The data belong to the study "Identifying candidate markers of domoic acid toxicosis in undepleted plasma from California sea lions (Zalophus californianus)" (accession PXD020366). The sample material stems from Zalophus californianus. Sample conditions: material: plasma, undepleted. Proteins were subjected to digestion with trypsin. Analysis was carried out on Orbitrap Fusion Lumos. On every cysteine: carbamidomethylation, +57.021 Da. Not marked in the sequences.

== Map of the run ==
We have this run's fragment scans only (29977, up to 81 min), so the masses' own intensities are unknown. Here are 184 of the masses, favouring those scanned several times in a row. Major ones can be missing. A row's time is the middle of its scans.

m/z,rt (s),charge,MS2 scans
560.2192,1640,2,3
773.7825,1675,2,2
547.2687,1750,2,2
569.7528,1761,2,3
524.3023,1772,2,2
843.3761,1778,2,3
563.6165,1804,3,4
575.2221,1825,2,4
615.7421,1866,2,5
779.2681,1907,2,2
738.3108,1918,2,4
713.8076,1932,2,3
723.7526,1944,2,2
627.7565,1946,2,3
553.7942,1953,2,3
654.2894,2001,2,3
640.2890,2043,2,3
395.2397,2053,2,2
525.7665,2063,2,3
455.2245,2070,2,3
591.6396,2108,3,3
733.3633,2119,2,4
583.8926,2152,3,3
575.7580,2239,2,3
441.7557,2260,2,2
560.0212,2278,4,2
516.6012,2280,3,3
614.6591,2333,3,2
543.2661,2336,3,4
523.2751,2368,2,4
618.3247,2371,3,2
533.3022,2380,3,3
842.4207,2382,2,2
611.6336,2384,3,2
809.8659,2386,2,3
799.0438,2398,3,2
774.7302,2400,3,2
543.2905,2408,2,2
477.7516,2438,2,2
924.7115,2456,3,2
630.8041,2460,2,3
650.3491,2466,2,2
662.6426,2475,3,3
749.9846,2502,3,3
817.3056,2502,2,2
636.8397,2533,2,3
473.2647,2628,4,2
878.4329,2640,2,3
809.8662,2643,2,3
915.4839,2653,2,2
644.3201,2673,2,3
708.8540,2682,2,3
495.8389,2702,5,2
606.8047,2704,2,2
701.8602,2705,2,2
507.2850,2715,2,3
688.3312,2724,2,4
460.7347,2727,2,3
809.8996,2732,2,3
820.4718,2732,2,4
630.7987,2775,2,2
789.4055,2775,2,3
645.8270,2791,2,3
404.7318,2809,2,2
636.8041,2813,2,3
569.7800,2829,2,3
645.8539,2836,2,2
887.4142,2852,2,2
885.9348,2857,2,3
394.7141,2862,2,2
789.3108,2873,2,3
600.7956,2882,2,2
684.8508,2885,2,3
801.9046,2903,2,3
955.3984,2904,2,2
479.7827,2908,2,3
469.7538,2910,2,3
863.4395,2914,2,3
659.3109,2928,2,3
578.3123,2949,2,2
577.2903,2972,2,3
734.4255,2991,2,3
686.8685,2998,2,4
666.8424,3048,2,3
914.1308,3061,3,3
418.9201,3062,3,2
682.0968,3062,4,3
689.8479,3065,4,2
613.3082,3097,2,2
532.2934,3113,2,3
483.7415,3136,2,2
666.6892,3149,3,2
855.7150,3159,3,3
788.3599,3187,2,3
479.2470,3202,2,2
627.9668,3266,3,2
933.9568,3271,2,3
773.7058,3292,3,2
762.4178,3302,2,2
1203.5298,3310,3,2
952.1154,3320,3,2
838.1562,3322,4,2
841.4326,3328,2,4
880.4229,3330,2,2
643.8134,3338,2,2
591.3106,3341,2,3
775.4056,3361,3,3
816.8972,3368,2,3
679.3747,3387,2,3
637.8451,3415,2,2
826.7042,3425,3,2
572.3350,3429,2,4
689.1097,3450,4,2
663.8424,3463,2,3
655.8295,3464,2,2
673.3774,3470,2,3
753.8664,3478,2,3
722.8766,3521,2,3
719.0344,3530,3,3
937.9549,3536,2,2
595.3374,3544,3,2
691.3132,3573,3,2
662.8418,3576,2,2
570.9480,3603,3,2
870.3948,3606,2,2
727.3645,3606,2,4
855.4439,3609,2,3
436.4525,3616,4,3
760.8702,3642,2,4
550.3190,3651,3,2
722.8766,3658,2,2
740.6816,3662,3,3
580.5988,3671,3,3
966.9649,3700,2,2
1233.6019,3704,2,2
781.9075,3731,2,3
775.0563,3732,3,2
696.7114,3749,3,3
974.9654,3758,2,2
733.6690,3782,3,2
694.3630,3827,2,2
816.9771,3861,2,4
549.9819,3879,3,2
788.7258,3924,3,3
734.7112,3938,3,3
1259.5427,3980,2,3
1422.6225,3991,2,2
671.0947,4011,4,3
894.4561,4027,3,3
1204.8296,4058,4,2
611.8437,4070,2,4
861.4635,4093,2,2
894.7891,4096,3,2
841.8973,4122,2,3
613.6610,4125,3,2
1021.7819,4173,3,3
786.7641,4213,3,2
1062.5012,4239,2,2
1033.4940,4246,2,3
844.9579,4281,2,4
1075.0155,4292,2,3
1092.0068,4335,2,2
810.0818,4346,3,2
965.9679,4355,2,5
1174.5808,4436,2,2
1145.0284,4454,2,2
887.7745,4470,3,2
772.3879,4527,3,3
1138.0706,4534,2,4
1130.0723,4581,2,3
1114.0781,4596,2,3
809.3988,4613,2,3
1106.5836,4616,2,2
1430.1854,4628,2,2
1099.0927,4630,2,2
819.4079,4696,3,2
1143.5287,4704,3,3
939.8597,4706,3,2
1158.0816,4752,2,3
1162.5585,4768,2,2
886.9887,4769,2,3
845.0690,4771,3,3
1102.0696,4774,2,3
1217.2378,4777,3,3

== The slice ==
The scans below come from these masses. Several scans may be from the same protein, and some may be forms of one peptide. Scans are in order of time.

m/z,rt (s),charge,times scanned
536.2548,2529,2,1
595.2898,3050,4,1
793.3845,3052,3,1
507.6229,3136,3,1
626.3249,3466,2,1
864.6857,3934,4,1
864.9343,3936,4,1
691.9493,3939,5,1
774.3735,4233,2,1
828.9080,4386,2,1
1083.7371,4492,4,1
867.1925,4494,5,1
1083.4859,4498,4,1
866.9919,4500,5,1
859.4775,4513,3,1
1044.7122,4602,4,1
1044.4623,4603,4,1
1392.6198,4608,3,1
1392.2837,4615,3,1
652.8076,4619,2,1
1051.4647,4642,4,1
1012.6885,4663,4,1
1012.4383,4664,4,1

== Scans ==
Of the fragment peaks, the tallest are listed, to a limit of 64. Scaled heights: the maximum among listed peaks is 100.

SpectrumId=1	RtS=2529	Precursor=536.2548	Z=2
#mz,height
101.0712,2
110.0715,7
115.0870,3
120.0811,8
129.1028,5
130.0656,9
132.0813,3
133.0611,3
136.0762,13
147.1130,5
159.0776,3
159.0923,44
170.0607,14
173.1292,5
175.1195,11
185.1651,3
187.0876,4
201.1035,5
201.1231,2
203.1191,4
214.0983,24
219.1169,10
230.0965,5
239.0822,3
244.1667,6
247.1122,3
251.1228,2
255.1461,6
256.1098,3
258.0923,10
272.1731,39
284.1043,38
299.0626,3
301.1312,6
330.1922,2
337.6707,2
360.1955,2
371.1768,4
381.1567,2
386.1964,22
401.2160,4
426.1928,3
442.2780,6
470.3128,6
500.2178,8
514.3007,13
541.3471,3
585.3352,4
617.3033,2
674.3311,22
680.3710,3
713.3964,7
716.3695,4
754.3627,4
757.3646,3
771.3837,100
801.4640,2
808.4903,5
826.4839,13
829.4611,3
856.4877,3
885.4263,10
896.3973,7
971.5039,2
Interpretation: WNPCLEPR
P(correct): 0.99
Runners-up: none close
Protein: Biotinidase (BTD, A0A6J2C6A5)
Annotation:
imm. W 159.0923
y1 175.1195
int PC-28 230.0965
y2-17 255.1461
int PC 258.0923
y2 272.1731
b2-17 284.1043
b2 301.1312
y5^2+ 337.6707
int PCL 371.1768
b3-17 381.1567
y6^2+ 386.1964
y3 401.2160
int PCLE 500.2178
y4 514.3007
y5 674.3311
y6-17 754.3627
y6 771.3837
y7 885.4263

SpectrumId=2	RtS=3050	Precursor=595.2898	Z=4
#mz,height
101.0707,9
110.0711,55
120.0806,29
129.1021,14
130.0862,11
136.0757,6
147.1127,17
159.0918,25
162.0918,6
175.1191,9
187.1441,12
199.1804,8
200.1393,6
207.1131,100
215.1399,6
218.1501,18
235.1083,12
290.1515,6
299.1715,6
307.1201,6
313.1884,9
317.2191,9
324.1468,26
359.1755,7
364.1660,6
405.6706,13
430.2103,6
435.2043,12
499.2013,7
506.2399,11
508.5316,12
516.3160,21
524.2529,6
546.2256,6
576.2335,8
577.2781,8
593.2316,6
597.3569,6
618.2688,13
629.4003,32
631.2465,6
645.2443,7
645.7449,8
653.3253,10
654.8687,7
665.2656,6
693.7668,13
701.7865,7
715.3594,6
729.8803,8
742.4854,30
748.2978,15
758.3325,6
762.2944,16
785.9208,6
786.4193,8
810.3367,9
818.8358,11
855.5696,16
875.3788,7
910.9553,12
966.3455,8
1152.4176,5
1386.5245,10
Interpretation: SFWHHDMEDSGGHLIIAQVAK
P(correct): 0.99
Runners-up: none close
Protein: Biotinidase (BTD, A0A6J2C6A5)
Annotation:
imm. Q 101.0707
imm. H 110.0711
imm. F 120.0806
y1-18 129.1021
y1-17 130.0862
y1 147.1127
imm. W 159.0918
y2-18 200.1393
a2 207.1131
y2 218.1501
b2 235.1083
int AQV 299.1715
int IAQ 313.1884
y3 317.2191
int WH 324.1468
b6^2+ 405.6706
b13^3+ 508.5316
y5 516.3160
b14^3+ 546.2256
int WHHD 576.2335
b9^2+ 593.2316
y12^2+ 597.3569
y6 629.4003
y18^3+ 653.3253
y13^2+ 654.8687
b12^2+ 693.7668
y19^3+ 715.3594
y7 742.4854
b13^2+ 762.2944
b6 810.3367
b14^2+ 818.8358
y8 855.5696
b15^2+ 875.3788
y17^2+ 910.9553
b12 1386.5245

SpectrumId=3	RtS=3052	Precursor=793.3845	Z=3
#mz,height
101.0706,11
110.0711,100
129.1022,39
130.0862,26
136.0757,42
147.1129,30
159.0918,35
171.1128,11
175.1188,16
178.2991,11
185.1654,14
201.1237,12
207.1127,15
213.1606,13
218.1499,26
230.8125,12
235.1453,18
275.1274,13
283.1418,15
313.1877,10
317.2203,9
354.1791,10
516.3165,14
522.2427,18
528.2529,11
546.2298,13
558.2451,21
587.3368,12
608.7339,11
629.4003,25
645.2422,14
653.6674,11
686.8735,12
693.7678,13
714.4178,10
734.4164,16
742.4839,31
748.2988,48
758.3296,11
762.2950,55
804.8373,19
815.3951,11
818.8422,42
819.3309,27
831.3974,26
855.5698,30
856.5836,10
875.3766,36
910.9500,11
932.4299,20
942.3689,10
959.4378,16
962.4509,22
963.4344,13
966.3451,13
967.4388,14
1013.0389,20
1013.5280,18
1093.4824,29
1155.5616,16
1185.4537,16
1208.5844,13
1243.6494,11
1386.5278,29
The same neutral mass as scan 2, in a different charge state and at about the same time. Shared peaks include scan 2's y1, y2, y3, y5, y6, y7, y8 and y17^2+.
Interpretation: SFWHHDMEDSGGHLIIAQVAK
P(correct): 0.99
Runners-up: none close
Protein: Biotinidase (BTD, A0A6J2C6A5)
Annotation:
imm. Q 101.0706
imm. H 110.0711
y1-18 129.1022
y1-17 130.0862
y1 147.1129
imm. W 159.0918
int VA 171.1128
y2-17 201.1237
a2 207.1127
y2 218.1499
int HH 275.1274
int IAQ 313.1877
y3 317.2203
y5 516.3165
b4 558.2451
y6 629.4003
b12^2+ 693.7678
y7 742.4839
b13^2+ 762.2950
b14^2+ 818.8422
y8 855.5698
b15^2+ 875.3766
y17^2+ 910.9500
b17^2+ 967.4388
b9 1185.4537
b12 1386.5278

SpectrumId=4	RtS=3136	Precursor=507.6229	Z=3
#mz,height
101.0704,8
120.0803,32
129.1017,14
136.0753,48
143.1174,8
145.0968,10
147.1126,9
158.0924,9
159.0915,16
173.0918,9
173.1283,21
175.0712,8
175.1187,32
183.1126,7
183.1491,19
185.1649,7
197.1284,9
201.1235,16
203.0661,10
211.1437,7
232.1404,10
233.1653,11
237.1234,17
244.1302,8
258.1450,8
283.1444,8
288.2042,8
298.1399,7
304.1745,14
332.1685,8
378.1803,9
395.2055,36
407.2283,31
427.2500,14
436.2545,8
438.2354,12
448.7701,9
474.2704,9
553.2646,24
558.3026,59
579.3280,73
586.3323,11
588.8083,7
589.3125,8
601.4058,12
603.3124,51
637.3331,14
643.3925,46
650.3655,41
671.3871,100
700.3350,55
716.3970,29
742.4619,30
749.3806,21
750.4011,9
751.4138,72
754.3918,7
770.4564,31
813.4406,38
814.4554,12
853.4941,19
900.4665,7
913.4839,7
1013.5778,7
Interpretation: RGLSSGLVTAALYGR
P(correct): 0.99
Runners-up: none close
Protein: Biotinidase (BTD, A0A6J2C6A5)
Annotation:
imm. Y 136.0753
int TA-28 145.0968
y1-17 158.0924
int TA 173.0918
int LS-28 173.1283
int SS 175.0712
y1 175.1187
int LS-18 183.1126
int LS 201.1235
y2 232.1404
int TAA 244.1302
int GLS 258.1450
y3-17 378.1803
y3 395.2055
b9-18^2+ 427.2500
b9^2+ 436.2545
b6 558.3026
y5 579.3280
y12-17^2+ 589.3125
a7 643.3925
y6 650.3655
b7 671.3871
a8 742.4619
y7 751.4138
b8 770.4564
b9-18 853.4941
b11 1013.5778

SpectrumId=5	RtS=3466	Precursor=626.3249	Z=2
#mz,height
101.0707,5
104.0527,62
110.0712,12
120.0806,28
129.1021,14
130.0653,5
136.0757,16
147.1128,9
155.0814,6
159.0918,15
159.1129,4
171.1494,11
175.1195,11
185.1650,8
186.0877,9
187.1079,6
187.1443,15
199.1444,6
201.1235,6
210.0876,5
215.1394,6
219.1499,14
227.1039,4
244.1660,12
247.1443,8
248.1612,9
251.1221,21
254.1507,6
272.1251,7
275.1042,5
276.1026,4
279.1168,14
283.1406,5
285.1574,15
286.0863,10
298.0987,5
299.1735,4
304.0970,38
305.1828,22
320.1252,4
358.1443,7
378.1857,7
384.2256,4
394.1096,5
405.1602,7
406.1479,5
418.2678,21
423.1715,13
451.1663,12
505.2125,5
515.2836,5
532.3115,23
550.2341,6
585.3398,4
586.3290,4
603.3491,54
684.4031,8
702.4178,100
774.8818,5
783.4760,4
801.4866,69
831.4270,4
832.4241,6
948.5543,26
Interpretation: GDMFVVANLGTK
P(correct): 0.99
Runners-up: none close
Protein: Biotinidase (BTD, A0A6J2C6A5)
Annotation:
imm. M 104.0527
imm. F 120.0806
y1-18 129.1021
y1 147.1128
int VV-28 171.1494
int AN 186.0877
int VV 199.1444
int FV-28 219.1499
int FV 247.1443
y2 248.1612
int MF-28 251.1221
a3 276.1026
int MF 279.1168
int VAN 285.1574
b3-18 286.0863
int ANL 299.1735
b3 304.0970
y3 305.1828
int MFV 378.1857
int VVAN 384.2256
y4 418.2678
a4 423.1715
b4 451.1663
y5-17 515.2836
y5 532.3115
b5 550.2341
y6-18 585.3398
y6 603.3491
y7-18 684.4031
y7 702.4178
y8-18 783.4760
y8 801.4866
y9 948.5543

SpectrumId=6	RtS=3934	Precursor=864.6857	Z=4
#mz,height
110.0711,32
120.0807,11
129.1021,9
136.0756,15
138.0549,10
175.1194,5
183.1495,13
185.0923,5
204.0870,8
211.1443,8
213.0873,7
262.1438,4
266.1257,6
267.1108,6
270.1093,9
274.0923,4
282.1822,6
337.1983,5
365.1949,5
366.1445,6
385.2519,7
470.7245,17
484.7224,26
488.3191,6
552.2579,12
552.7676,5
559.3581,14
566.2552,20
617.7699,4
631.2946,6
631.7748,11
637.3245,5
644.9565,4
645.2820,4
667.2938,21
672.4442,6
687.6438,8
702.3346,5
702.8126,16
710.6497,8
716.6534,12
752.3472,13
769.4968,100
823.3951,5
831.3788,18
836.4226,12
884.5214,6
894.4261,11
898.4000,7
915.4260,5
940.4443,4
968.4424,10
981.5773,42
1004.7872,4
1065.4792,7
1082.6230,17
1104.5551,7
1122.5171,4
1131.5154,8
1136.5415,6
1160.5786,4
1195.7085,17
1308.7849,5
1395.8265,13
Interpretation: VAGHHEAEHYMAAVYEHQSILTPDPLALLSR
P(correct): 0.99
Runners-up: none close
Protein: Biotinidase (BTD, A0A6J2C6A5)
Annotation:
imm. H 110.0711
imm. Y 136.0756
y1 175.1194
int PL-28 183.1495
int PD-28 185.0923
int PL 211.1443
int PD 213.0873
int HQ 266.1257
int HE 267.1108
int PLA 282.1822
a4 337.1983
b4 365.1949
y7^2+ 385.2519
b9^2+ 484.7224
y4 488.3191
y5 559.3581
b10^2+ 566.2552
b6 631.2946
b11^2+ 631.7748
b17^3+ 644.9565
b12^2+ 667.2938
y6 672.4442
b18^3+ 687.6438
b7 702.3346
b13^2+ 702.8126
b19^3+ 716.6534
b14^2+ 752.3472
y7 769.4968
b8 831.3788
y8 884.5214
b16^2+ 898.4000
a9 940.4443
b9 968.4424
y9 981.5773
b19-18^2+ 1065.4792
y10 1082.6230
y11 1195.7085
y12 1308.7849
y13 1395.8265

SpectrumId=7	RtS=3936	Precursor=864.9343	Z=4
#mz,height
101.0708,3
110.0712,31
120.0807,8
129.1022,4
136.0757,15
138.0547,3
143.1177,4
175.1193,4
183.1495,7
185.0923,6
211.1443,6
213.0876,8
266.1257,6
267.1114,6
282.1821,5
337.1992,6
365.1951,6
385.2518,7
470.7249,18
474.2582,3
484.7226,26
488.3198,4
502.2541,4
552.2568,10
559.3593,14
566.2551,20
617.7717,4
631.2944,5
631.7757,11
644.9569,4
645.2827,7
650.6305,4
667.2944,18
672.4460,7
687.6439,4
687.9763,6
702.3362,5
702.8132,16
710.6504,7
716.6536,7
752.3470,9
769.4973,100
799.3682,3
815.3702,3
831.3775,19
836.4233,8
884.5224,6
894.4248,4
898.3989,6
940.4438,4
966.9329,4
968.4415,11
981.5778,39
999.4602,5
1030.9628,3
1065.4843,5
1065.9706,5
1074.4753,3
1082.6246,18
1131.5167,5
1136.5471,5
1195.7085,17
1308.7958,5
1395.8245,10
Interpretation: VAGHHEAEHYMAAVYEHQSILTPDPLALLSR with an M+1 precursor
P(correct): 0.99
Runners-up: none close
Protein: Biotinidase (BTD, A0A6J2C6A5)
Annotation:
imm. Q 101.0708
imm. H 110.0712
imm. Y 136.0757
a2 143.1177
y1 175.1193
int PL-28 183.1495
int PD-28 185.0923
int PL 211.1443
int PD 213.0876
int HQ 266.1257
int HE 267.1114
int PLA 282.1821
a4 337.1992
b4 365.1951
y7^2+ 385.2518
a5 474.2582
b9^2+ 484.7226
y4 488.3198
b5 502.2541
y5 559.3593
b10^2+ 566.2551
b6 631.2944
b11^2+ 631.7757
b17^3+ 644.9569
b12^2+ 667.2944
y6 672.4460
b18^3+ 687.6439
b18^3+ iso1 687.9763
b7 702.3362
b13^2+ 702.8132
b19^3+ 716.6536
b14^2+ 752.3470
y7 769.4973
b8 831.3775
y8 884.5224
b16^2+ 898.3989
a9 940.4438
b17^2+ 966.9329
b9 968.4415
y9 981.5778
b18^2+ 1030.9628
b19-17^2+ 1065.9706
b19^2+ 1074.4753
y10 1082.6246
y11 1195.7085
y12 1308.7958
y13 1395.8245

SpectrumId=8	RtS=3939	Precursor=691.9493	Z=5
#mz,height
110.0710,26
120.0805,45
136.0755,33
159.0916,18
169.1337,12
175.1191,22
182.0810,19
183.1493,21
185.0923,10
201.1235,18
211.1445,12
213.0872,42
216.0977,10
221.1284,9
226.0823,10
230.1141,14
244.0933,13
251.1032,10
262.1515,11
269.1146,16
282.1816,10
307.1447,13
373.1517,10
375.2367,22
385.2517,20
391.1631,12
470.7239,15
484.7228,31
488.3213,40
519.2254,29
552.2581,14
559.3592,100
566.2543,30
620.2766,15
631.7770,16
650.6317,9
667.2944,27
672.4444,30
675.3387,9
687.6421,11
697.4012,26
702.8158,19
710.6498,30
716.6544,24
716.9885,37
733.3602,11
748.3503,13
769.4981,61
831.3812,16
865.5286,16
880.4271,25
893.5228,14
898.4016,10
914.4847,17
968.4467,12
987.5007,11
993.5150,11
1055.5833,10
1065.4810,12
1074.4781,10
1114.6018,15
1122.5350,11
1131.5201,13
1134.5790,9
The same neutral mass as scan 6, at another charge and at about the same time. Recurring here: that scan's b18^3+, b19^3+, y1, y4, y5, y6, y7 and y7^2+.
Interpretation: VAGHHEAEHYMAAVYEHQSILTPDPLALLSR
P(correct): 0.99
Runners-up: none close
Protein: Biotinidase (BTD, A0A6J2C6A5)
Annotation:
imm. H 110.0710
imm. Y 136.0755
y1 175.1191
int PL-28 183.1493
int PD-28 185.0923
int SI 201.1235
int PL 211.1445
int PD 213.0872
int QS 216.0977
y2 262.1515
int PLA 282.1816
b6-18^2+ 307.1447
y3 375.2367
y7^2+ 385.2517
b9^2+ 484.7228
y4 488.3213
y5 559.3592
b10^2+ 566.2543
b11^2+ 631.7770
b12^2+ 667.2944
y6 672.4444
b18^3+ 687.6421
b13^2+ 702.8158
b19^3+ 716.6544
b19^3+ iso1 716.9885
y7 769.4981
b8 831.3812
b16^2+ 898.4016
b9 968.4467
b19-18^2+ 1065.4810
b19^2+ 1074.4781

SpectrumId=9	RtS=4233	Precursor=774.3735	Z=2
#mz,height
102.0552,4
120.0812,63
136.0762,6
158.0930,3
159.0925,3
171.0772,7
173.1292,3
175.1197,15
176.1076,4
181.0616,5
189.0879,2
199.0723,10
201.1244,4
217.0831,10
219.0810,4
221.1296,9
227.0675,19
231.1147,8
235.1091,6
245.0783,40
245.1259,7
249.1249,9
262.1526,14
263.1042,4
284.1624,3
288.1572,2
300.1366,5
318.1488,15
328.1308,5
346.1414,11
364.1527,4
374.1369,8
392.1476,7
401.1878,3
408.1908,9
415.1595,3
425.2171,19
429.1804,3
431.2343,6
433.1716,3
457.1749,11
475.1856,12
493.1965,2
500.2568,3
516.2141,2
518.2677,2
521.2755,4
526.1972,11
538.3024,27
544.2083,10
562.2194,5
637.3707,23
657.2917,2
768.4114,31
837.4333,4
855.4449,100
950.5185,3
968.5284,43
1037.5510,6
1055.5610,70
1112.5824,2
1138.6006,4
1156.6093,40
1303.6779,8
Interpretation: EDFTSLSMVLYSR
P(correct): 0.99
Runners-up: none close
Protein: Vitamin D-binding protein (GC, A0A6J2DNB7)
Annotation:
a1 102.0552
imm. F 120.0812
imm. Y 136.0762
y1-17 158.0930
int TS-18 171.0772
int SL-28 173.1292
y1 175.1197
int TS 189.0879
int SL 201.1244
a2 217.0831
int SM 219.0810
int FT-28 221.1296
b2-18 227.0675
int FT-18 231.1147
int DF-28 235.1091
b2 245.0783
y2-17 245.1259
int FT 249.1249
y2 262.1526
int DF 263.1042
int SLS 288.1572
int SMV 318.1488
a3 364.1527
b3-18 374.1369
b3 392.1476
y3-17 408.1908
y3 425.2171
int LSMV 431.2343
b4-18 475.1856
b4 493.1965
y4-17 521.2755
y4 538.3024
b5-18 562.2194
y5 637.3707
y6 768.4114
y7-18 837.4333
y7 855.4449
y8-18 950.5185
y8 968.5284
y9-18 1037.5510
y9 1055.5610
y10-18 1138.6006
y10 1156.6093
y11 1303.6779

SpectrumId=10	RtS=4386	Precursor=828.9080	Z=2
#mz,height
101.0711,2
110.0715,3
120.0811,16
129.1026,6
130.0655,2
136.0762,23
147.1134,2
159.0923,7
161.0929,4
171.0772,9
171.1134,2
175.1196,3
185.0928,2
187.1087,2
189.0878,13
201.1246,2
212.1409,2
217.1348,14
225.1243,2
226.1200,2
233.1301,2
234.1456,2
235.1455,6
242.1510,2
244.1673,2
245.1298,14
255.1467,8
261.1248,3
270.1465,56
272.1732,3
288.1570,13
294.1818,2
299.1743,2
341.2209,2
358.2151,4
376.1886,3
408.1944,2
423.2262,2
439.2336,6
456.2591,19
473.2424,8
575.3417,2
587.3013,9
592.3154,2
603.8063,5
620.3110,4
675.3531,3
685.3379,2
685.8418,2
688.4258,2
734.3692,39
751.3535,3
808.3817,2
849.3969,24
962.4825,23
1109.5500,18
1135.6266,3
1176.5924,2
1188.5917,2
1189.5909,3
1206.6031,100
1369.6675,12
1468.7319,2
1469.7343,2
Interpretation: TSVYPFLDFMPSPR
P(correct): 0.99
Runners-up: none close
Protein: Biotinidase (BTD, A0A6J2C6A5)
Annotation:
imm. F 120.0811
imm. Y 136.0762
a2 161.0929
b2-18 171.0772
y1 175.1196
int PS 185.0928
int SV 187.1087
b2 189.0878
int PF-28 217.1348
int YP-28 233.1301
int PF 245.1298
y2-17 255.1467
int YP 261.1248
b3-18 270.1465
y2 272.1732
b3 288.1570
int PFL 358.2151
int FLD 376.1886
int YPF 408.1944
y4-17 439.2336
y4 456.2591
int PFLD 473.2424
y5 587.3013
y10^2+ 603.8063
int PFLDF 620.3110
y11^2+ 685.3379
y11^2+ iso1 685.8418
y6 734.3692
int PFLDFM 751.3535
y7 849.3969
y8 962.4825
y9 1109.5500
y10-18 1188.5917
y10-18 iso1 1189.5909
y10 1206.6031
y11 1369.6675
y12 1468.7319
y12 iso1 1469.7343

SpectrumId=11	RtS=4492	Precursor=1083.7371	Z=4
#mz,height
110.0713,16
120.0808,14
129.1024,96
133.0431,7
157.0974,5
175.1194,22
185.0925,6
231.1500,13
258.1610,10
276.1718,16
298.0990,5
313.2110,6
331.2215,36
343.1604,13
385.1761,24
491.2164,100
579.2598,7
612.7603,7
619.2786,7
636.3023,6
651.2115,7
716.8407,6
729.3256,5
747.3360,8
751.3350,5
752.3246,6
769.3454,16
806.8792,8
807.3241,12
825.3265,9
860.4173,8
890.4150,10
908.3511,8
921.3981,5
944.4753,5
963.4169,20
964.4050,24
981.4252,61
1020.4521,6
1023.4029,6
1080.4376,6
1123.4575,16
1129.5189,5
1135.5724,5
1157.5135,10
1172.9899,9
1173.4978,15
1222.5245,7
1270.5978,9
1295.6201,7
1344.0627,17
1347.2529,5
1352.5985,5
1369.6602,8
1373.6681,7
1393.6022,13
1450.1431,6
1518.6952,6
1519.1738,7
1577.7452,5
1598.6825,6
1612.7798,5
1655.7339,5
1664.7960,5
Interpretation: KFPSGTFEQICHLVNEVVSLTEACCAEGADPDCYDRR with an M+1 precursor
P(correct): 0.90
Runners-up: none close
Protein: Vitamin D-binding protein (GC, A0A6J2DNB7)
Annotation:
imm. H 110.0713
imm. F 120.0808
imm. C(cam) 133.0431
int PS-28 157.0974
y1 175.1194
int PS 185.0925
b2-18 258.1610
b2 276.1718
int CH 298.0990
y2-18 313.2110
y2 331.2215
int VNE 343.1604
y5^2+ 385.1761
y7^2+ 491.2164
y10^2+ 612.7603
int PSGTFE 619.2786
int PDCYD 651.2115
b12^2+ 716.8407
y5-18 751.3350
y5-17 752.3246
y5 769.3454
y15^2+ 908.3511
y7-18 963.4169
y7-17 964.4050
y7 981.4252
y17^2+ 1023.4029
y19^2+ 1123.4575
y20^2+ 1172.9899
y20^2+ iso1 1173.4978
y21^2+ 1222.5245
b11 1295.6201
y23^2+ 1344.0627
y35^3+ 1352.5985
y24^2+ 1393.6022
y25^2+ 1450.1431
y27^2+ 1598.6825

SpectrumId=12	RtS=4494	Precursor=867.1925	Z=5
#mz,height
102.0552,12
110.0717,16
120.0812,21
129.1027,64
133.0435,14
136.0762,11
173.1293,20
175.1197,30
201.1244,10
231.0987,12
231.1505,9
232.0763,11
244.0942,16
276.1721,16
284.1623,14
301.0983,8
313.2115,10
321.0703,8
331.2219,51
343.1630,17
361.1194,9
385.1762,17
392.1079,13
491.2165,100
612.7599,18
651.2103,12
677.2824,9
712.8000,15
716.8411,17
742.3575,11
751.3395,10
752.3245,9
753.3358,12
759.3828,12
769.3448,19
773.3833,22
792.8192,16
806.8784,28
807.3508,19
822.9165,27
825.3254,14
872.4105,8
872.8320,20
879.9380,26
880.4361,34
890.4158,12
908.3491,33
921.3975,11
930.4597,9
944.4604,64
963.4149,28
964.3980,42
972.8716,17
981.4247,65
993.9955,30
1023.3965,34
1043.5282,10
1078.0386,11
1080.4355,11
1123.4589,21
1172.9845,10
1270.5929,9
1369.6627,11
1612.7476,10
Interpretation: KFPSGTFEQICHLVNEVVSLTEACCAEGADPDCYDRR with an M+1 precursor
P(correct): 0.99
Runners-up: none close
Protein: Vitamin D-binding protein (GC, A0A6J2DNB7)
Annotation:
imm. E 102.0552
imm. H 110.0717
imm. F 120.0812
imm. C(cam) 133.0435
imm. Y 136.0762
int SL-28 173.1293
y1 175.1197
int SL 201.1244
int TE 231.0987
int AC 232.0763
int NE 244.0942
b2 276.1721
y2-18 313.2115
int CC 321.0703
y2 331.2219
int VNE 343.1630
int EAC 361.1194
y5^2+ 385.1762
int ACC 392.1079
y7^2+ 491.2165
y10^2+ 612.7599
int PDCYD 651.2103
y11^2+ 677.2824
y12^2+ 712.8000
b12^2+ 716.8411
y5-18 751.3395
y5-17 752.3245
y5 769.3448
b13^2+ 773.3833
y13^2+ 792.8192
b14^2+ 822.9165
y14^2+ 872.8320
b15^2+ 879.9380
b15^2+ iso1 880.4361
y15^2+ 908.3491
b16^2+ 944.4604
y7-18 963.4149
y7-17 964.3980
y16^2+ 972.8716
y7 981.4247
b17^2+ 993.9955
y17^2+ 1023.3965
b18^2+ 1043.5282
b19-18^2+ 1078.0386
y19^2+ 1123.4589
y20^2+ 1172.9845

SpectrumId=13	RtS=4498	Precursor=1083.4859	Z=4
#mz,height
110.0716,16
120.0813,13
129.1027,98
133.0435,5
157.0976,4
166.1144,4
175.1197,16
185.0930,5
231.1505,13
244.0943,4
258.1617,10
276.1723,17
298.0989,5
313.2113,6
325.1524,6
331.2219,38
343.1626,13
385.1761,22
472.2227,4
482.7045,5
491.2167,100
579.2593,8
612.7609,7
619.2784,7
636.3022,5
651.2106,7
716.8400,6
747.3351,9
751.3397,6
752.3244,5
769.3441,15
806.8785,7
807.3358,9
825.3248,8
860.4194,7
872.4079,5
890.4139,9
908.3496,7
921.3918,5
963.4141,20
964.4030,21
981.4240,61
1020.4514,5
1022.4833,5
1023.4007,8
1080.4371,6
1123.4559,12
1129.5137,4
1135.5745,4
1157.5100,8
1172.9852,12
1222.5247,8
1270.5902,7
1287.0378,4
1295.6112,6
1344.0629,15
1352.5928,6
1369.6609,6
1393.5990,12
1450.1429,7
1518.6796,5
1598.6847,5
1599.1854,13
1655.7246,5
Interpretation: KFPSGTFEQICHLVNEVVSLTEACCAEGADPDCYDRR
P(correct): 0.99
Runners-up: none close
Protein: Vitamin D-binding protein (GC, A0A6J2DNB7)
Annotation:
imm. H 110.0716
imm. F 120.0813
imm. C(cam) 133.0435
int PS-28 157.0976
y2^2+ 166.1144
y1 175.1197
int PS 185.0930
int NE 244.0943
b2-18 258.1617
b2 276.1723
int CH 298.0989
y2-18 313.2113
int VNE-18 325.1524
y2 331.2219
int VNE 343.1626
y5^2+ 385.1761
y7-17^2+ 482.7045
y7^2+ 491.2167
y10^2+ 612.7609
int PSGTFE 619.2784
int PDCYD 651.2106
b12^2+ 716.8400
y5-18 751.3397
y5-17 752.3244
y5 769.3441
y15^2+ 908.3496
y7-18 963.4141
y7-17 964.4030
y7 981.4240
y17^2+ 1023.4007
y19^2+ 1123.4559
b10 1135.5745
y20^2+ 1172.9852
y21^2+ 1222.5247
y22^2+ 1287.0378
b11 1295.6112
y23^2+ 1344.0629
y35^3+ 1352.5928
y24^2+ 1393.5990
y25^2+ 1450.1429
y26^2+ 1518.6796
y27^2+ 1598.6847
y27^2+ iso1 1599.1854

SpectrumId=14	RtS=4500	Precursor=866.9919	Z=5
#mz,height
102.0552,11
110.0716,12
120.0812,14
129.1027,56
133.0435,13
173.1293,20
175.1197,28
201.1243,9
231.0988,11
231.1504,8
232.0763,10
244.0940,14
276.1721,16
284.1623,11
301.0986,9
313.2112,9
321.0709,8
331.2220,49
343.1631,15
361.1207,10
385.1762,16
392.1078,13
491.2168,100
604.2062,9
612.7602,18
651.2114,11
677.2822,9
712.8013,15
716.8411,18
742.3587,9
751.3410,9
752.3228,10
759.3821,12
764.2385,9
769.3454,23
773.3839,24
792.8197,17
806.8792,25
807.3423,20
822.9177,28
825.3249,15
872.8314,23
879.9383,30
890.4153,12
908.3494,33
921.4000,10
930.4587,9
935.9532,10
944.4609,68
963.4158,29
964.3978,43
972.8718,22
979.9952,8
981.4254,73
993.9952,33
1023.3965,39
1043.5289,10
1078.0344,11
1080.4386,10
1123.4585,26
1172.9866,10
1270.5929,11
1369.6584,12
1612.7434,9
Same neutral mass as scan 13, in a different charge state and at about the same time. The peaks in common include that scan's y5^2+, y7, y7^2+, y10^2+, y15^2+, y17^2+, y19^2+ and y20^2+.
Interpretation: KFPSGTFEQICHLVNEVVSLTEACCAEGADPDCYDRR
P(correct): 0.99
Runners-up: none close
Protein: Vitamin D-binding protein (GC, A0A6J2DNB7)
Annotation:
imm. E 102.0552
imm. H 110.0716
imm. F 120.0812
imm. C(cam) 133.0435
int SL-28 173.1293
y1 175.1197
int SL 201.1243
int TE 231.0988
int AC 232.0763
int NE 244.0940
b2 276.1721
y2-18 313.2112
int CC 321.0709
y2 331.2220
int VNE 343.1631
int EAC 361.1207
y5^2+ 385.1762
int ACC 392.1078
y7^2+ 491.2168
y10^2+ 612.7602
int PDCYD 651.2114
y11^2+ 677.2822
y12^2+ 712.8013
b12^2+ 716.8411
y5-18 751.3410
y5-17 752.3228
y5 769.3454
b13^2+ 773.3839
y13^2+ 792.8197
b14^2+ 822.9177
y14^2+ 872.8314
b15^2+ 879.9383
y15^2+ 908.3494
b16-17^2+ 935.9532
b16^2+ 944.4609
y7-18 963.4158
y7-17 964.3978
y16^2+ 972.8718
y7 981.4254
b17^2+ 993.9952
y17^2+ 1023.3965
b18^2+ 1043.5289
b19-18^2+ 1078.0344
y19^2+ 1123.4585
y20^2+ 1172.9866

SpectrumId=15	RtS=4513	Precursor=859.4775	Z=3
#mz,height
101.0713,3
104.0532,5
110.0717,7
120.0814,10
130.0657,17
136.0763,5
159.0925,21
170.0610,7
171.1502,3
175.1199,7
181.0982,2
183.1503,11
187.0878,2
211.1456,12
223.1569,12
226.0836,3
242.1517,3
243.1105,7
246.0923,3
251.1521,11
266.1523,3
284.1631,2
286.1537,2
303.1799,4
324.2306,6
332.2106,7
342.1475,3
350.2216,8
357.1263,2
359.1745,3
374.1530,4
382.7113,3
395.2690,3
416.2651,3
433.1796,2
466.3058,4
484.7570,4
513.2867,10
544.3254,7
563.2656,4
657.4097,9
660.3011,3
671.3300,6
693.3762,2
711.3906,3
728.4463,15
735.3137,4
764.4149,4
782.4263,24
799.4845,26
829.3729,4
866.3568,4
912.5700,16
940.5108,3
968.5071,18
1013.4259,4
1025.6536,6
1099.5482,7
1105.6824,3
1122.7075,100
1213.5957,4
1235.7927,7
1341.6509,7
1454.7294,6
Interpretation: HIVYPTAWMNQLPLLAAIQIQR
P(correct): 0.99
Runners-up: none close
Protein: Biotinidase (BTD, A0A6J2C6A5)
Annotation:
imm. Q 101.0713
imm. M 104.0532
imm. H 110.0717
imm. Y 136.0763
imm. W 159.0925
y1 175.1199
int LP-28 183.1503
int LP 211.1456
a2 223.1569
int QL 242.1517
int NQ 243.1105
int MN 246.0923
b2 251.1521
y2-17 286.1537
y2 303.1799
int LPL 324.2306
b3-18 332.2106
b3 350.2216
int TAW 359.1745
int MNQ 374.1530
b7-18^2+ 382.7113
int PLLA 395.2690
y3 416.2651
int PLLAA 466.3058
b8^2+ 484.7570
b4 513.2867
y4 544.3254
y5 657.4097
b11^2+ 671.3300
b6-18 693.3762
b6 711.3906
y6 728.4463
b7-18 764.4149
b7 782.4263
y7 799.4845
y8 912.5700
a8 940.5108
b8 968.5071
y9 1025.6536
b9 1099.5482
y10-17 1105.6824
y10 1122.7075
b10 1213.5957
y11 1235.7927
b11 1341.6509
b12 1454.7294

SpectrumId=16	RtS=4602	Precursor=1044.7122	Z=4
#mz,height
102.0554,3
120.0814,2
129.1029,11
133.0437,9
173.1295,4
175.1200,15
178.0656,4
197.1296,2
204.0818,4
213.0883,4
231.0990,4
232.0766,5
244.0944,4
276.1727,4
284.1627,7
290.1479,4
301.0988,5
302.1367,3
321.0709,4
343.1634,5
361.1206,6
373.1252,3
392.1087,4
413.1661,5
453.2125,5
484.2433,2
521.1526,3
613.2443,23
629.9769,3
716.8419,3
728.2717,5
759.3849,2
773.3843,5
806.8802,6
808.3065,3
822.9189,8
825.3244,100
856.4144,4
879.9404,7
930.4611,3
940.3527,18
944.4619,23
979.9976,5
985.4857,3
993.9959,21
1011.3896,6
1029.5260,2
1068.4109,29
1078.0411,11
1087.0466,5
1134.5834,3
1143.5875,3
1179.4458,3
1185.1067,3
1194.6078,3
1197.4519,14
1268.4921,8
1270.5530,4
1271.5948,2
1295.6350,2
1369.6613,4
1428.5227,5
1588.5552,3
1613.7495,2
Interpretation: KFPSGTFEQICHLVNEVVSLTEACCAEGADPDCYDR with an M+1 precursor
P(correct): 0.99
Runners-up: none close
Protein: Vitamin D-binding protein (GC, A0A6J2DNB7)
Annotation:
imm. E 102.0554
imm. F 120.0814
imm. C(cam) 133.0437
y1 175.1200
int AC-28 204.0818
int DP 213.0883
int TE 231.0990
int AC 232.0766
int NE 244.0944
b2 276.1727
y2 290.1479
int TEA 302.1367
int CC 321.0709
int VNE 343.1634
int EAC 361.1206
int ACC 392.1087
y6^2+ 413.1661
y3 453.2125
int EACC 521.1526
y4 613.2443
b16^3+ 629.9769
b12^2+ 716.8419
y5 728.2717
b13^2+ 773.3843
b14^2+ 822.9189
y6 825.3244
b15^2+ 879.9404
y7 940.3527
b16^2+ 944.4619
b17-17^2+ 985.4857
b17^2+ 993.9959
y8 1011.3896
y9 1068.4109
b19-18^2+ 1078.0411
b19^2+ 1087.0466
b20-18^2+ 1134.5834
b20^2+ 1143.5875
y10-18 1179.4458
b21-18^2+ 1185.1067
y10 1197.4519
y11 1268.4921
y12 1428.5227
y13 1588.5552

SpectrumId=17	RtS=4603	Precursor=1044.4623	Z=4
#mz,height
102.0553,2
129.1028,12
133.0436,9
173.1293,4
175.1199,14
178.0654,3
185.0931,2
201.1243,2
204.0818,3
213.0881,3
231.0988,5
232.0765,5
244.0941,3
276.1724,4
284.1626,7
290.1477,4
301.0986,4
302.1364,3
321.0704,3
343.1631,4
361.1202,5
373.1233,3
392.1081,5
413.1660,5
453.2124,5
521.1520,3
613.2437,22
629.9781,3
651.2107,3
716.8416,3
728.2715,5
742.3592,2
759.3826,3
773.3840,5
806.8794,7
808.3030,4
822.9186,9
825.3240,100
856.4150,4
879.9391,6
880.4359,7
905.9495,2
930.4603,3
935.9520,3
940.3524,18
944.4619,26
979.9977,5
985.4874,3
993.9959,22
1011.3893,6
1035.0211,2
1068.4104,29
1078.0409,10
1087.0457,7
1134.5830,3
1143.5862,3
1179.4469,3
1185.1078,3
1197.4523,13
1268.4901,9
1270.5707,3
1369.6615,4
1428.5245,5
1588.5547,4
Relative to scan 13, the neutral mass is about 156.09 Da lighter. Recurring here: scan 13's b2, b12^2+ and y1. Moved by the same mass, divided by the ion's charge: scan 13's y5 to 613.2437 (y4 here), y7 to 825.3240 (y6 here), y7^2+ to 413.1660 (y6^2+ here).
Interpretation: KFPSGTFEQICHLVNEVVSLTEACCAEGADPDCYDR
P(correct): 0.99
Runners-up: none close
Protein: Vitamin D-binding protein (GC, A0A6J2DNB7)
Annotation:
imm. E 102.0553
imm. C(cam) 133.0436
int SL-28 173.1293
y1 175.1199
int PS 185.0931
int SL 201.1243
int AC-28 204.0818
int DP 213.0881
int TE 231.0988
int AC 232.0765
int NE 244.0941
b2 276.1724
y2 290.1477
int TEA 302.1364
int CC 321.0704
int VNE 343.1631
int EAC 361.1202
int ACC 392.1081
y6^2+ 413.1660
y3 453.2124
int EACC 521.1520
y4 613.2437
b16^3+ 629.9781
int PDCYD 651.2107
b12^2+ 716.8416
y5 728.2715
b13^2+ 773.3840
y6-17 808.3030
b14^2+ 822.9186
y6 825.3240
b15^2+ 879.9391
b15^2+ iso1 880.4359
b16-17^2+ 935.9520
y7 940.3524
b16^2+ 944.4619
b17-17^2+ 985.4874
b17^2+ 993.9959
y8 1011.3893
b18-17^2+ 1035.0211
y9 1068.4104
b19-18^2+ 1078.0409
b19^2+ 1087.0457
b20-18^2+ 1134.5830
b20^2+ 1143.5862
y10-18 1179.4469
b21-18^2+ 1185.1078
y10 1197.4523
y11 1268.4901
y12 1428.5245
y13 1588.5547

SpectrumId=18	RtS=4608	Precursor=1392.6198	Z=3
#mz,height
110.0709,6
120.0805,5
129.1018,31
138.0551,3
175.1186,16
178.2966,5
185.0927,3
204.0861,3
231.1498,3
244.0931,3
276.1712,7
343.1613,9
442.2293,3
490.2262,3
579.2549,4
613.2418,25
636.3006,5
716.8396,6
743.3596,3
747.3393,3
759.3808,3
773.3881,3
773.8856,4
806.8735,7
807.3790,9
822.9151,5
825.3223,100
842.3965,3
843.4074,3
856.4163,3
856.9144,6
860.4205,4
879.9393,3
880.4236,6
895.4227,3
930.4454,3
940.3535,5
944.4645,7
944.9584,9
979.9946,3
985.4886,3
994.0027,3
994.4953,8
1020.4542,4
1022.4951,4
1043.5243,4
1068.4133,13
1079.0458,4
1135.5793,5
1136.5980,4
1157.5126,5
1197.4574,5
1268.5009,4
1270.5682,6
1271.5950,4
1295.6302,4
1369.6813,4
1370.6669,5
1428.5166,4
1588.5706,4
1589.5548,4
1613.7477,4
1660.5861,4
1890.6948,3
Interpretation: KFPSGTFEQICHLVNEVVSLTEACCAEGADPDCYDR with an M+1 precursor
P(correct): 0.99
Runners-up: none close
Protein: Vitamin D-binding protein (GC, A0A6J2DNB7)
Annotation:
imm. H 110.0709
imm. F 120.0805
y1 175.1186
int PS 185.0927
int NE 244.0931
b2 276.1712
int VNE 343.1613
int VNEV 442.2293
y4 613.2418
b12^2+ 716.8396
b13^2+ 773.3881
b13^2+ iso1 773.8856
b14^2+ 822.9151
y6 825.3223
b15^2+ 879.9393
y7 940.3535
b16^2+ 944.4645
b16^2+ iso1 944.9584
b17-17^2+ 985.4886
b17^2+ 994.0027
b9 1022.4951
b18^2+ 1043.5243
y9 1068.4133
b10 1135.5793
y10 1197.4574
y11 1268.5009
b11 1295.6302
y12 1428.5166
y13 1588.5706

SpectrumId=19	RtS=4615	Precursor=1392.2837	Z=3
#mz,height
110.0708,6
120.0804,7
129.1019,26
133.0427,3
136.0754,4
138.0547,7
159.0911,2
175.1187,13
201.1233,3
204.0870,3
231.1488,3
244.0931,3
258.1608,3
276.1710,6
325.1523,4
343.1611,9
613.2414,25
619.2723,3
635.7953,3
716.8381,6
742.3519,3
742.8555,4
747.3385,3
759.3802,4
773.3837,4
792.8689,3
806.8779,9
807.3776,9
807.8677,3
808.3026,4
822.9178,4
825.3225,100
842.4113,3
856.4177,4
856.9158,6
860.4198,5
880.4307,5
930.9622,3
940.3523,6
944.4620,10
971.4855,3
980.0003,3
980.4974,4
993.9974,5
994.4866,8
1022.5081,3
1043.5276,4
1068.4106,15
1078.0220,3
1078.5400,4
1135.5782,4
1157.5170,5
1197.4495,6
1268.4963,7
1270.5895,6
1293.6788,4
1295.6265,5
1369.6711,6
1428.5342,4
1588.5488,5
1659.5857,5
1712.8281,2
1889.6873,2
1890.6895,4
Same neutral mass as scan 17, at another charge and at about the same time. Shared peaks include that scan's y4, y6, y7, y9, y10, y11, y12 and y13.
Interpretation: KFPSGTFEQICHLVNEVVSLTEACCAEGADPDCYDR
P(correct): 0.99
Runners-up: none close
Protein: Vitamin D-binding protein (GC, A0A6J2DNB7)
Annotation:
imm. H 110.0708
imm. F 120.0804
imm. C(cam) 133.0427
imm. Y 136.0754
y1 175.1187
int SL 201.1233
int NE 244.0931
b2-18 258.1608
b2 276.1710
int VNE-18 325.1523
int VNE 343.1611
y4 613.2414
int PSGTFE 619.2723
b12^2+ 716.8381
b13^2+ 773.3837
y6-17 808.3026
b14^2+ 822.9178
y6 825.3225
y7 940.3523
b16^2+ 944.4620
b17^2+ 993.9974
b9 1022.5081
b18^2+ 1043.5276
y9 1068.4106
b19-18^2+ 1078.0220
b19-17^2+ 1078.5400
b10 1135.5782
y10 1197.4495
y11 1268.4963
b11 1295.6265
y12 1428.5342
y13 1588.5488
y14 1659.5857
y16 1889.6873
y16 iso1 1890.6895

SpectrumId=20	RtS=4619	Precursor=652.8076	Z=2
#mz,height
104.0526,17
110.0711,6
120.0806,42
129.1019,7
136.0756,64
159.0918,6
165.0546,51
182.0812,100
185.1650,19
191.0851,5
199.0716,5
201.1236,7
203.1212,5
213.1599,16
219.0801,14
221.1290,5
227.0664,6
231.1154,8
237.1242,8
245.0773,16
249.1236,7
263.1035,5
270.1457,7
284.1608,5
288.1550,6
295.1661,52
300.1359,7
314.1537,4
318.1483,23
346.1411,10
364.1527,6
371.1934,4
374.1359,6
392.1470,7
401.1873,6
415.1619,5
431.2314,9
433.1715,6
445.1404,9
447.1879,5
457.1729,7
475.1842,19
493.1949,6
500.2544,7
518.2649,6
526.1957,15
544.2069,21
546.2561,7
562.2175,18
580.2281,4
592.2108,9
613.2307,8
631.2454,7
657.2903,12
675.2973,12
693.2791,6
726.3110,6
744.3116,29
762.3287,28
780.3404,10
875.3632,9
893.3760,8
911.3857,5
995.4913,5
Relative to scan 9, the neutral mass is about 243.13 Da lighter. Shared peaks include scan 9's b2, b3 and b4. Moved by the same mass: scan 9's y3 to 182.0812 (y1 here), y4 to 295.1661 (y2 here).
Interpretation: EDFTSLSMVLY
P(correct): 0.99
Runners-up: none close
Protein: Vitamin D-binding protein (GC, A0A6J2DNB7)
Annotation:
imm. M 104.0526
imm. F 120.0806
imm. Y 136.0756
y1 182.0812
int VL-28 185.1650
int SM-28 191.0851
int SL 201.1236
int MV-28 203.1212
int VL 213.1599
int SM 219.0801
int FT-28 221.1290
b2-18 227.0664
int MV 231.1154
b2 245.0773
int FT 249.1236
int DF 263.1035
int SLS-18 270.1457
int SLS 288.1550
y2 295.1661
int SMV-18 300.1359
int SMV 318.1483
a3 364.1527
b3-18 374.1359
b3 392.1470
int LSMV 431.2314
b4-18 475.1842
b4 493.1949
b5-18 562.2175
b5 580.2281
b6-18 675.2973
b7-18 762.3287
b7 780.3404
b8-18 893.3760
b8 911.3857

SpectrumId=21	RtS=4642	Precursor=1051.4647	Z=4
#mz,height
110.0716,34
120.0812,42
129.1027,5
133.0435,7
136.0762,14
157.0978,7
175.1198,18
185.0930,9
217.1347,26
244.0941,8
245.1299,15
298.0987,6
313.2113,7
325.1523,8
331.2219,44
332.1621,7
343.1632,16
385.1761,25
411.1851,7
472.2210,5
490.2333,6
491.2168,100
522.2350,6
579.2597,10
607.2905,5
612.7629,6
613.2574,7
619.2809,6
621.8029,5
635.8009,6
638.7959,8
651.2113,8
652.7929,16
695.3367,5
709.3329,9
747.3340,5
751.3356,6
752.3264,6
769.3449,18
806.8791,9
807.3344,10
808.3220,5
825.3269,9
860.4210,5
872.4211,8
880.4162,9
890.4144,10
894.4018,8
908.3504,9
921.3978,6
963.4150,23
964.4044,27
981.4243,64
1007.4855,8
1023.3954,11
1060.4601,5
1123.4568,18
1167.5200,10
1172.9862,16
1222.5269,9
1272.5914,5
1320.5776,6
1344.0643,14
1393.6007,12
Compared with scan 13, this peptide measures about 128.08 Da lighter. Shared peaks include that scan's y10^2+, y15^2+, y17^2+, y19^2+, y20^2+, y21^2+, y23^2+ and y24^2+. Shifted by that mass, divided by the ion's charge: scan 13's b10 to 1007.4855 (b9 here), b11 to 1167.5200 (b10 here), b12^2+ to 652.7929 (b11^2+ here).
Interpretation: FPSGTFEQICHLVNEVVSLTEACCAEGADPDCYDRR
P(correct): 0.98
Runners-up: none close
Protein: Vitamin D-binding protein (GC, A0A6J2DNB7)
Annotation:
imm. H 110.0716
imm. F 120.0812
imm. C(cam) 133.0435
imm. Y 136.0762
int PS-28 157.0978
y1 175.1198
int PS 185.0930
a2 217.1347
int NE 244.0941
b2 245.1299
int CH 298.0987
y2-18 313.2113
int VNE-18 325.1523
y2 331.2219
b3 332.1621
int VNE 343.1632
y5^2+ 385.1761
int ICH 411.1851
b5-18 472.2210
b5 490.2333
y7^2+ 491.2168
y10^2+ 612.7629
int PDCYD 651.2113
b11^2+ 652.7929
b12^2+ 709.3329
y5-18 751.3356
y5 769.3449
b14-18^2+ 806.8791
b15^2+ 880.4162
b8 894.4018
y15^2+ 908.3504
y7-18 963.4150
y7-17 964.4044
y7 981.4243
b9 1007.4855
y17^2+ 1023.3954
y19^2+ 1123.4568
b10 1167.5200
y20^2+ 1172.9862
y21^2+ 1222.5269
y23^2+ 1344.0643
y24^2+ 1393.6007

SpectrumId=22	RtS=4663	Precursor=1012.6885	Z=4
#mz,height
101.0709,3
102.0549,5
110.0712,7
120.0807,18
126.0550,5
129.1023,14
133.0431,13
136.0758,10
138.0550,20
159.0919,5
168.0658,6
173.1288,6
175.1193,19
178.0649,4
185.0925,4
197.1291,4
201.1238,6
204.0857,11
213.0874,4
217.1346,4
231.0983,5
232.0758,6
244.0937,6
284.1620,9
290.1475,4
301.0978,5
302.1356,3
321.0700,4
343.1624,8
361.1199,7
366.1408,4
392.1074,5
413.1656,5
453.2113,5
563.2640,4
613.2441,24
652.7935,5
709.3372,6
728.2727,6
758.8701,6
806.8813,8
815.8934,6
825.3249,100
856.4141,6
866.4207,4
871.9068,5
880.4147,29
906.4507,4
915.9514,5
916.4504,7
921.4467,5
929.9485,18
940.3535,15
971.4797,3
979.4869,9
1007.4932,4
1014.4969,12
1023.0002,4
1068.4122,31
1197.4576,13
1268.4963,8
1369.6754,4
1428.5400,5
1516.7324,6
Interpretation: FPSGTFEQICHLVNEVVSLTEACCAEGADPDCYDR with an M+1 precursor
P(correct): 0.99
Runners-up: none close
Protein: Vitamin D-binding protein (GC, A0A6J2DNB7)
Annotation:
imm. Q 101.0709
imm. E 102.0549
imm. H 110.0712
imm. F 120.0807
imm. C(cam) 133.0431
imm. Y 136.0758
int SL-28 173.1288
y1 175.1193
int PS 185.0925
int SL 201.1238
int DP 213.0874
a2 217.1346
int TE 231.0983
int AC 232.0758
int NE 244.0937
y2 290.1475
int TEA 302.1356
int CC 321.0700
int VNE 343.1624
int EAC 361.1199
int ACC 392.1074
y6^2+ 413.1656
y3 453.2113
y4 613.2441
b11^2+ 652.7935
b12^2+ 709.3372
y5 728.2727
b13^2+ 758.8701
b14-18^2+ 806.8813
b14^2+ 815.8934
y6 825.3249
b15-17^2+ 871.9068
b15^2+ 880.4147
b16^2+ 929.9485
y7 940.3535
b17^2+ 979.4869
b9 1007.4932
b18^2+ 1023.0002
y9 1068.4122
y10 1197.4576
y11 1268.4963
b13 1516.7324

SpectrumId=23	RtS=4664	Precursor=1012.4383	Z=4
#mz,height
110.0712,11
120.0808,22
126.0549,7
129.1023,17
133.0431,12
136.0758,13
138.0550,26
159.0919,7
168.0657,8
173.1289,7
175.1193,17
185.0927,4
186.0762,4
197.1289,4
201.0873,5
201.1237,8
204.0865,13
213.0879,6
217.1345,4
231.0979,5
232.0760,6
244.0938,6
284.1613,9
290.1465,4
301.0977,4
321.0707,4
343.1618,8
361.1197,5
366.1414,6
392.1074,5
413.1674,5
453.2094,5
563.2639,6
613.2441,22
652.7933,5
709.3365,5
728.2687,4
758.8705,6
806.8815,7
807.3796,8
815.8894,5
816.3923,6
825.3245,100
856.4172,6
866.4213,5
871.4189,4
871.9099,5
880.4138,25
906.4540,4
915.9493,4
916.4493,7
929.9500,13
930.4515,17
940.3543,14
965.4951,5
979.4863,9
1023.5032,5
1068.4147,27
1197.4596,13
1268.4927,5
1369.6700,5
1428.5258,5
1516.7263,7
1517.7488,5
Against scan 17, this peptide measures about 128.10 Da lighter. Recurring here: scan 17's y5, y6, y6^2+, y7, y9, y10, y11 and y12. Moved by the same mass, divided by the ion's charge: scan 17's b12^2+ to 652.7933 (b11^2+ here), b13^2+ to 709.3365 (b12^2+ here), b14^2+ to 758.8705 (b13^2+ here), b15^2+ to 815.8894 (b14^2+ here), b16^2+ to 880.4138 (b15^2+ here).
Interpretation: FPSGTFEQICHLVNEVVSLTEACCAEGADPDCYDR
P(correct): 0.99
Runners-up: none close
Protein: Vitamin D-binding protein (GC, A0A6J2DNB7)
Annotation:
imm. H 110.0712
imm. F 120.0808
imm. C(cam) 133.0431
imm. Y 136.0758
int SL-28 173.1289
y1 175.1193
int PS 185.0927
int EA 201.0873
int SL 201.1237
int DP 213.0879
a2 217.1345
int TE 231.0979
int AC 232.0760
int NE 244.0938
y2 290.1465
int CC 321.0707
int VNE 343.1618
int EAC 361.1197
int ACC 392.1074
y6^2+ 413.1674
y3 453.2094
y4 613.2441
b11^2+ 652.7933
b12^2+ 709.3365
y5 728.2687
b13^2+ 758.8705
b14-18^2+ 806.8815
b14-17^2+ 807.3796
b14^2+ 815.8894
b14^2+ iso1 816.3923
y6 825.3245
b15-18^2+ 871.4189
b15-17^2+ 871.9099
b15^2+ 880.4138
b16^2+ 929.9500
b16^2+ iso1 930.4515
y7 940.3543
b17^2+ 979.4863
y9 1068.4147
y10 1197.4596
y11 1268.4927
y12 1428.5258
b13 1516.7263

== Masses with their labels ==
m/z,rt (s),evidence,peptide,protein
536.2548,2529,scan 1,WNPCLEPR,BTD
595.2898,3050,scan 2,SFWHHDMEDSGGHLIIAQVAK,BTD
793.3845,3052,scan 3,SFWHHDMEDSGGHLIIAQVAK,BTD
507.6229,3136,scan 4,RGLSSGLVTAALYGR,BTD
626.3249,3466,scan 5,GDMFVVANLGTK,BTD
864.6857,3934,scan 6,VAGHHEAEHYMAAVYEHQSILTPDPLALLSR,BTD
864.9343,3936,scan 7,VAGHHEAEHYMAAVYEHQSILTPDPLALLSR with an M+1 precursor,BTD
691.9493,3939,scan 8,VAGHHEAEHYMAAVYEHQSILTPDPLALLSR,BTD
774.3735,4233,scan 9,EDFTSLSMVLYSR,Vitamin D-binding protein (A0A6J2DNB7)
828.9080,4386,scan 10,TSVYPFLDFMPSPR,BTD
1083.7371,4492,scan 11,KFPSGTFEQICHLVNEVVSLTEACCAEGADPDCYDRR with an M+1 precursor,Vitamin D-binding protein (A0A6J2DNB7)
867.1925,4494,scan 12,KFPSGTFEQICHLVNEVVSLTEACCAEGADPDCYDRR with an M+1 precursor,Vitamin D-binding protein (A0A6J2DNB7)
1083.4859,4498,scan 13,KFPSGTFEQICHLVNEVVSLTEACCAEGADPDCYDRR,Vitamin D-binding protein (A0A6J2DNB7)
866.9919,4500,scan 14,KFPSGTFEQICHLVNEVVSLTEACCAEGADPDCYDRR,Vitamin D-binding protein (A0A6J2DNB7)
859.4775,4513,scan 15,HIVYPTAWMNQLPLLAAIQIQR,BTD
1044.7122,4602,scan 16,KFPSGTFEQICHLVNEVVSLTEACCAEGADPDCYDR with an M+1 precursor,Vitamin D-binding protein (A0A6J2DNB7)
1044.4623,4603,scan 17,KFPSGTFEQICHLVNEVVSLTEACCAEGADPDCYDR,Vitamin D-binding protein (A0A6J2DNB7)
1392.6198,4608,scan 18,KFPSGTFEQICHLVNEVVSLTEACCAEGADPDCYDR with an M+1 precursor,Vitamin D-binding protein (A0A6J2DNB7)
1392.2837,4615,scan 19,KFPSGTFEQICHLVNEVVSLTEACCAEGADPDCYDR,Vitamin D-binding protein (A0A6J2DNB7)
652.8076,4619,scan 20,EDFTSLSMVLY,Vitamin D-binding protein (A0A6J2DNB7)
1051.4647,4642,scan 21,FPSGTFEQICHLVNEVVSLTEACCAEGADPDCYDRR,Vitamin D-binding protein (A0A6J2DNB7)
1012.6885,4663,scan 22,FPSGTFEQICHLVNEVVSLTEACCAEGADPDCYDR with an M+1 precursor,Vitamin D-binding protein (A0A6J2DNB7)
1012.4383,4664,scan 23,FPSGTFEQICHLVNEVVSLTEACCAEGADPDCYDR,Vitamin D-binding protein (A0A6J2DNB7)

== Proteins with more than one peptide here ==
- Scans 1, 2, 3, 4, 5, 6, 7, 8, 10 and 15: 7 peptides of Biotinidase (BTD, A0A6J2C6A5). These scans cover residues 38-68, 112-125, 129-136, 154-165, 254-275, 308-328 and 513-527 of its 532 residues.
- Scans 9, 11, 12, 13, 14, 16, 17, 18, 19, 20, 21, 22 and 23: 6 peptides of Vitamin D-binding protein (GC, A0A6J2DNB7). These scans cover residues 52-101 of its 488 residues.